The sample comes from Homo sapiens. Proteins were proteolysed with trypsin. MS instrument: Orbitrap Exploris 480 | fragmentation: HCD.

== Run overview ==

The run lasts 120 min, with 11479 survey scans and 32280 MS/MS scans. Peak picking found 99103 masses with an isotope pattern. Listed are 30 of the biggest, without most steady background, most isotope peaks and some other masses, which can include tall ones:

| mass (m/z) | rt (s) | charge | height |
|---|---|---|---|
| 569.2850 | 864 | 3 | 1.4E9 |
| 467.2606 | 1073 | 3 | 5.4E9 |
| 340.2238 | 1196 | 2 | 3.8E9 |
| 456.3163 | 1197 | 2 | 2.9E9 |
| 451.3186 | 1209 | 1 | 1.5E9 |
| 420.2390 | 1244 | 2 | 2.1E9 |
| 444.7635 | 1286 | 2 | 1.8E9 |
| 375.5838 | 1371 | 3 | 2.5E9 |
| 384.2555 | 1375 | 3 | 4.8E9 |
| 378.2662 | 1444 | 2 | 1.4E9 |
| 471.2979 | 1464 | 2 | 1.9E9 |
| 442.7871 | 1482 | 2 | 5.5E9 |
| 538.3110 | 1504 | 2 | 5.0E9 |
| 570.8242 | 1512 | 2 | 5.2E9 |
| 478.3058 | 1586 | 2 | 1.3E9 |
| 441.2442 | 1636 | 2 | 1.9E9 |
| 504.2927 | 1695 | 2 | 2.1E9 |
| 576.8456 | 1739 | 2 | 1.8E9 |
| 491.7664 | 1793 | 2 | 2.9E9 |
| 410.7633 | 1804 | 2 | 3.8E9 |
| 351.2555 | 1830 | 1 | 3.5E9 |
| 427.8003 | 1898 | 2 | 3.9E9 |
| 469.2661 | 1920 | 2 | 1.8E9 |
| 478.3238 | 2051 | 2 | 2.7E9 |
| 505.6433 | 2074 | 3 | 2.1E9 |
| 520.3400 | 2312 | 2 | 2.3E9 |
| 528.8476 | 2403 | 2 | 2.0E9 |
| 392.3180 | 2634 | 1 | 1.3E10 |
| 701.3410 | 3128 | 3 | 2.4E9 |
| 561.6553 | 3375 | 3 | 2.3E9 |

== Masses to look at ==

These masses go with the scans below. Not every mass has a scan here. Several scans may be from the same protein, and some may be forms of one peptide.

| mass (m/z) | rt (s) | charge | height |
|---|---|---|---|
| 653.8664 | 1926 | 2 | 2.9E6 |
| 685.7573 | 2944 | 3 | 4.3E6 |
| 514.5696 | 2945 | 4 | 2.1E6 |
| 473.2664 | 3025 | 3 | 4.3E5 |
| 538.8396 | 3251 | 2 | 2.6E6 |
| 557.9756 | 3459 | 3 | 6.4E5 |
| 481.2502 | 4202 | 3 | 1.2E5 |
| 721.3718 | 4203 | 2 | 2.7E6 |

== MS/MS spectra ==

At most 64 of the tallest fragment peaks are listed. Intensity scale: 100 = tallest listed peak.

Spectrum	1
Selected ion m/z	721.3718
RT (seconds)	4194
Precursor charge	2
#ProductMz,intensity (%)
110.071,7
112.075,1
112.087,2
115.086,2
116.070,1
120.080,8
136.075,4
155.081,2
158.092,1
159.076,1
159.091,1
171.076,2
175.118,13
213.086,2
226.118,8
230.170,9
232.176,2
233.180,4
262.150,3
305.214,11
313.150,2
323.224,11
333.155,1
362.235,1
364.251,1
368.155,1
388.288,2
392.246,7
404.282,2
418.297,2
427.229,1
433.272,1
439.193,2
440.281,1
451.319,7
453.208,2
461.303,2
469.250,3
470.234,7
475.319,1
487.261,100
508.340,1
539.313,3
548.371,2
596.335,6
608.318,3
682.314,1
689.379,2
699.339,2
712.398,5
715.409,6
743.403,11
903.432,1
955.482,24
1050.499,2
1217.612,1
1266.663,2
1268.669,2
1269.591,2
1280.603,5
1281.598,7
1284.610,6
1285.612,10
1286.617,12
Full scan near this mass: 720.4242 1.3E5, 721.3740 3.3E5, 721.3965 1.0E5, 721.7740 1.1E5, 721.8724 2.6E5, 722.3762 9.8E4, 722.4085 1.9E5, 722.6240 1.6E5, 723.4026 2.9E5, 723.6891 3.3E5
Likeliest peptide: [TMTpro]-SFGFPDPQSR (very strong)
Identified fragments:
487.26 → y(4)
955.48 → b(6)
175.12 → y(1)
305.21 → intact tag
743.40 → b(4)
120.08 → Imm-F
226.12 → PQ internal
392.25 → b(1)
470.23 → y(4)-NH3
715.41 → a(4)
596.34 → b(3)
539.31 → b(2)
469.25 → y(4)-H2O
262.15 → y(2)
699.34 → y(6)
313.15 → PQS internal
213.09 → PD internal
112.09 → Imm-R-NH3
1050.50 → y(9)
158.09 → y(1)-NH3
364.25 → a(1)
903.43 → y(8)
682.31 → y(6)-NH3

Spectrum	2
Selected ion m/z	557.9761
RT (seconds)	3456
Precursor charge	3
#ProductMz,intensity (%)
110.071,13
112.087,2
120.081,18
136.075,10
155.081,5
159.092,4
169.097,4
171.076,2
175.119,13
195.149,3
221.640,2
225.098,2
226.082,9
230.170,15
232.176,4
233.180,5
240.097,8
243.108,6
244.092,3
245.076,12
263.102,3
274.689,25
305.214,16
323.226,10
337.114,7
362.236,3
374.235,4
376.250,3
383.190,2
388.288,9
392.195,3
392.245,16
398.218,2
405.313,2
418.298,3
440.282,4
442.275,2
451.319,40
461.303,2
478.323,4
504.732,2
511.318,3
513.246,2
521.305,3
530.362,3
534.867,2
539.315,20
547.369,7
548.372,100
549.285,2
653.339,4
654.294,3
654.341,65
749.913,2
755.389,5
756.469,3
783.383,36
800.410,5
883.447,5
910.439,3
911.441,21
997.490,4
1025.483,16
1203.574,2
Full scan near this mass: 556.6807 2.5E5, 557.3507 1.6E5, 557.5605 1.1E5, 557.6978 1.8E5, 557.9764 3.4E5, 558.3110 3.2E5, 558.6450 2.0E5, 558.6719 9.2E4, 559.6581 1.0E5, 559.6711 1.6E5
Likeliest peptide: [TMTpro]-SFDEQNVPK[TMTpro] (very strong)
Identified fragments:
548.37 → y(2)
654.34 → b(3)
451.32 → y(1)
783.38 → b(4)
274.69 → y(2)(2+)
911.44 → b(5)
539.32 → b(2)
120.08 → Imm-F
392.25 → b(1)
305.21 → intact tag
1025.48 → b(6)
245.08 → DE internal
243.11 → QN internal
755.39 → a(4)
883.45 → a(5)
997.49 → a(6)
263.10 → FD internal
511.32 → a(2)
521.31 → b(2)-H2O
530.36 → y(2)-H2O

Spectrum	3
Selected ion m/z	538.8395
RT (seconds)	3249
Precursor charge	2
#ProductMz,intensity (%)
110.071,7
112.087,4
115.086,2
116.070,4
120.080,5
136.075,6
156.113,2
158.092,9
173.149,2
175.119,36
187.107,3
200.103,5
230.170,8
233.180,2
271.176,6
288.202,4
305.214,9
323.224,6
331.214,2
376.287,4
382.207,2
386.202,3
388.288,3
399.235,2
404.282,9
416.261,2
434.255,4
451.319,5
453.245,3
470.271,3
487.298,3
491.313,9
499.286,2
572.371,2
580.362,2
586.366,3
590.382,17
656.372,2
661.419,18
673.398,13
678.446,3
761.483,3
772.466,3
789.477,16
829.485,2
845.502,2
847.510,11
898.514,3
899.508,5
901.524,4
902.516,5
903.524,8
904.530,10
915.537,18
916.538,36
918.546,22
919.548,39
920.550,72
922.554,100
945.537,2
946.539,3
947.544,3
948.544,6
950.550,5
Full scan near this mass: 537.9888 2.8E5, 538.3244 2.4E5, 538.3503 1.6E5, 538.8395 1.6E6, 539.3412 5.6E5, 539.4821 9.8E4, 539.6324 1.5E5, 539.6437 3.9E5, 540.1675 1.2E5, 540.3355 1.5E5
Likeliest peptide: [TMTpro]-VSVAQLR (very strong)
Identified fragments:
175.12 → y(1)
661.42 → b(4)
590.38 → b(3)
789.48 → b(5)
673.40 → y(6)
404.28 → b(1)
158.09 → y(1)-NH3
305.21 → intact tag
491.31 → b(2)
271.18 → y(2)-NH3
376.29 → a(1)
288.20 → y(2)
112.09 → Imm-R-NH3
470.27 → y(4)-NH3
586.37 → y(5)
487.30 → y(4)
761.48 → a(5)
386.20 → SVAQ internal
656.37 → y(6)-NH3
572.37 → b(3)-H2O
399.24 → y(3)-NH3
416.26 → y(3)

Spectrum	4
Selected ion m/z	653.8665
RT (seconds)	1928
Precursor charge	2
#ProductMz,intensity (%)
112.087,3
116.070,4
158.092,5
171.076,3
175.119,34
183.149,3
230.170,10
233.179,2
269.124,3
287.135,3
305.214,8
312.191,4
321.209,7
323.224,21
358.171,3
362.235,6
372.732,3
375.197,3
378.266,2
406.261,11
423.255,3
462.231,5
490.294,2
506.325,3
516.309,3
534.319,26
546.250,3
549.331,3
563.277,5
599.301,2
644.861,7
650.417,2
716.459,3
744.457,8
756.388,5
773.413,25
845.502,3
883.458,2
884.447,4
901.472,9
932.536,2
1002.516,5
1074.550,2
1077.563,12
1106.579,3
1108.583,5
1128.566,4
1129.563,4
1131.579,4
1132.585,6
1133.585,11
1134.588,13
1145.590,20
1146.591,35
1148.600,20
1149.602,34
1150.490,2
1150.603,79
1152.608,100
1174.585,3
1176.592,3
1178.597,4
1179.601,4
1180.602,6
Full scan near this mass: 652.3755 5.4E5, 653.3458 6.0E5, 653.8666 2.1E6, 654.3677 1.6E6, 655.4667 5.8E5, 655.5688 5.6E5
Likeliest peptide: [TMTpro]-TQPITSAER (very strong)
Identified fragments:
175.12 → y(1)
534.32 → b(2)
773.41 → y(7)
406.26 → b(1)
901.47 → y(8)
305.21 → intact tag
744.46 → b(4)
644.86 → precursor-H2O(2+)
462.23 → y(4)
756.39 → y(7)-NH3
158.09 → y(1)-NH3
563.28 → y(5)
312.19 → PIT internal
884.45 → y(8)-NH3
506.33 → a(2)
375.20 → y(3)
112.09 → Imm-R-NH3
845.50 → b(5)
358.17 → y(3)-NH3
516.31 → b(2)-H2O
287.14 → y(2)-NH3
546.25 → y(5)-NH3
716.46 → a(4)
378.27 → a(1)
599.30 → PITSAE internal
883.46 → y(8)-H2O
932.54 → b(6)

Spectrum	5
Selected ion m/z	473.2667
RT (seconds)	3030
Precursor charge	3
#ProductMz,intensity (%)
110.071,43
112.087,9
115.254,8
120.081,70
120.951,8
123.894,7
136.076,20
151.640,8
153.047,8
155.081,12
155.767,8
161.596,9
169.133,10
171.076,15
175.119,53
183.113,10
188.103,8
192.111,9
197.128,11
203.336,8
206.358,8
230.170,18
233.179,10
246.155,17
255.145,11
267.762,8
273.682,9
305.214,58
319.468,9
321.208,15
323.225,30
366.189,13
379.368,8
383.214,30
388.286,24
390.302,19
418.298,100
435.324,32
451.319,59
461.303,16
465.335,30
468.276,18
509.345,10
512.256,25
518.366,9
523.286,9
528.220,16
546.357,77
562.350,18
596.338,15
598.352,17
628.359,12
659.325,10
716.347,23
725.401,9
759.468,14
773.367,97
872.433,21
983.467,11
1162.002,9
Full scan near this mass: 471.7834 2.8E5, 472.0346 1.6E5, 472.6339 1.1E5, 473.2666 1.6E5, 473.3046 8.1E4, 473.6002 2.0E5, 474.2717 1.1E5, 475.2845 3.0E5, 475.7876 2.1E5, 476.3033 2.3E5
Likeliest peptide: [TMTpro]-LQVGGFEHAR (very strong)
Identified fragments:
418.30 → b(1)
773.37 → y(7)
546.36 → b(2)
120.08 → Imm-F
305.21 → intact tag
175.12 → y(1)
110.07 → Imm-H
383.21 → y(3)
512.26 → y(4)
716.35 → y(6)
872.43 → y(8)
390.30 → a(1)
246.16 → y(2)
759.47 → b(5)
366.19 → y(3)-NH3
983.47 → y(9)-NH3
659.33 → y(5)
518.37 → a(2)
192.11 → y(3)(2+)
112.09 → Imm-R-NH3

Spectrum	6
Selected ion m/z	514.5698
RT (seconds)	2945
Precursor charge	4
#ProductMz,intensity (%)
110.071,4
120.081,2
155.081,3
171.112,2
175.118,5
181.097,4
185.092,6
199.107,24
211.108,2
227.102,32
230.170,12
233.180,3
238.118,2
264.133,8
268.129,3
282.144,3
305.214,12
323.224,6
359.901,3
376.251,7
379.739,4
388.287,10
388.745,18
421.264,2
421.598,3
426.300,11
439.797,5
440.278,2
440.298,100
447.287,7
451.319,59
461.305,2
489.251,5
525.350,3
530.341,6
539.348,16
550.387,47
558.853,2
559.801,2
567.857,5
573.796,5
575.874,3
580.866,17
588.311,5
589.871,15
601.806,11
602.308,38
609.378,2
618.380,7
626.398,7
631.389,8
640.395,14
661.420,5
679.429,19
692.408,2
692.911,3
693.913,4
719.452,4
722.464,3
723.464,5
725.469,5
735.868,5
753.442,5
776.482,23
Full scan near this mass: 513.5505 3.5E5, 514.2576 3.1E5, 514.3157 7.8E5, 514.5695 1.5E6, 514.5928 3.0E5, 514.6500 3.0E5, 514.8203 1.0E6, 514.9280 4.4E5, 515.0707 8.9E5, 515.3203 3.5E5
Likeliest peptide: [TMTpro]-AAK[TMTpro]PTTTPEVK[TMTpro] (very strong)
Identified fragments:
440.30 → b(3)(2+)
451.32 → y(1)
550.39 → y(2)
227.10 → PE internal
199.11 → PT internal
776.48 → y(4)
679.43 → y(3)
388.75 → y(4)(2+)
580.87 → b(6)-H2O(2+)
539.35 → b(5)(2+)
589.87 → b(6)(2+)
640.40 → b(7)(2+)
305.21 → intact tag
631.39 → b(7)-H2O(2+)
376.25 → b(1)
447.29 → b(2)
530.34 → b(5)-H2O(2+)
661.42 → y(3)-H2O
753.44 → b(9)(2+)
379.74 → y(4)-H2O(2+)
181.10 → PT-H2O internal
171.11 → PT-CO internal

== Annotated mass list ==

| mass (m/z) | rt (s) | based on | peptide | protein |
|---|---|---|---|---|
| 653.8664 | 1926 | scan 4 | [TMTpro]-TQPITSAER | SVIL |
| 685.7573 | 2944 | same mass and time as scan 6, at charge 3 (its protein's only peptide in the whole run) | [TMTpro]-AAK[TMTpro]PTTTPEVK[TMTpro] | MAP1B (rests on one peptide) |
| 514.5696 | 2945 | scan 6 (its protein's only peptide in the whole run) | [TMTpro]-AAK[TMTpro]PTTTPEVK[TMTpro] | MAP1B (rests on one peptide) |
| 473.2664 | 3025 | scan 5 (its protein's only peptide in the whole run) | [TMTpro]-LQVGGFEHAR | SLC25A19 (rests on one peptide) |
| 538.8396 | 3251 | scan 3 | [TMTpro]-VSVAQLR | SVIL |
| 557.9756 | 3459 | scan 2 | [TMTpro]-SFDEQNVPK[TMTpro] | SVIL |
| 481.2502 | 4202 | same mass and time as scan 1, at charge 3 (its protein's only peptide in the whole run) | [TMTpro]-SFGFPDPQSR | HAPLN3 (rests on one peptide) |
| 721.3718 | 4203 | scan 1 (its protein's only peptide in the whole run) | [TMTpro]-SFGFPDPQSR | HAPLN3 (rests on one peptide) |

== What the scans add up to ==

- Scans 2, 3 and 4: 3 peptides of Supervillin (SVIL, O95425). These scans cover residues 592-598, 657-665 and 707-715 of its 2214 residues.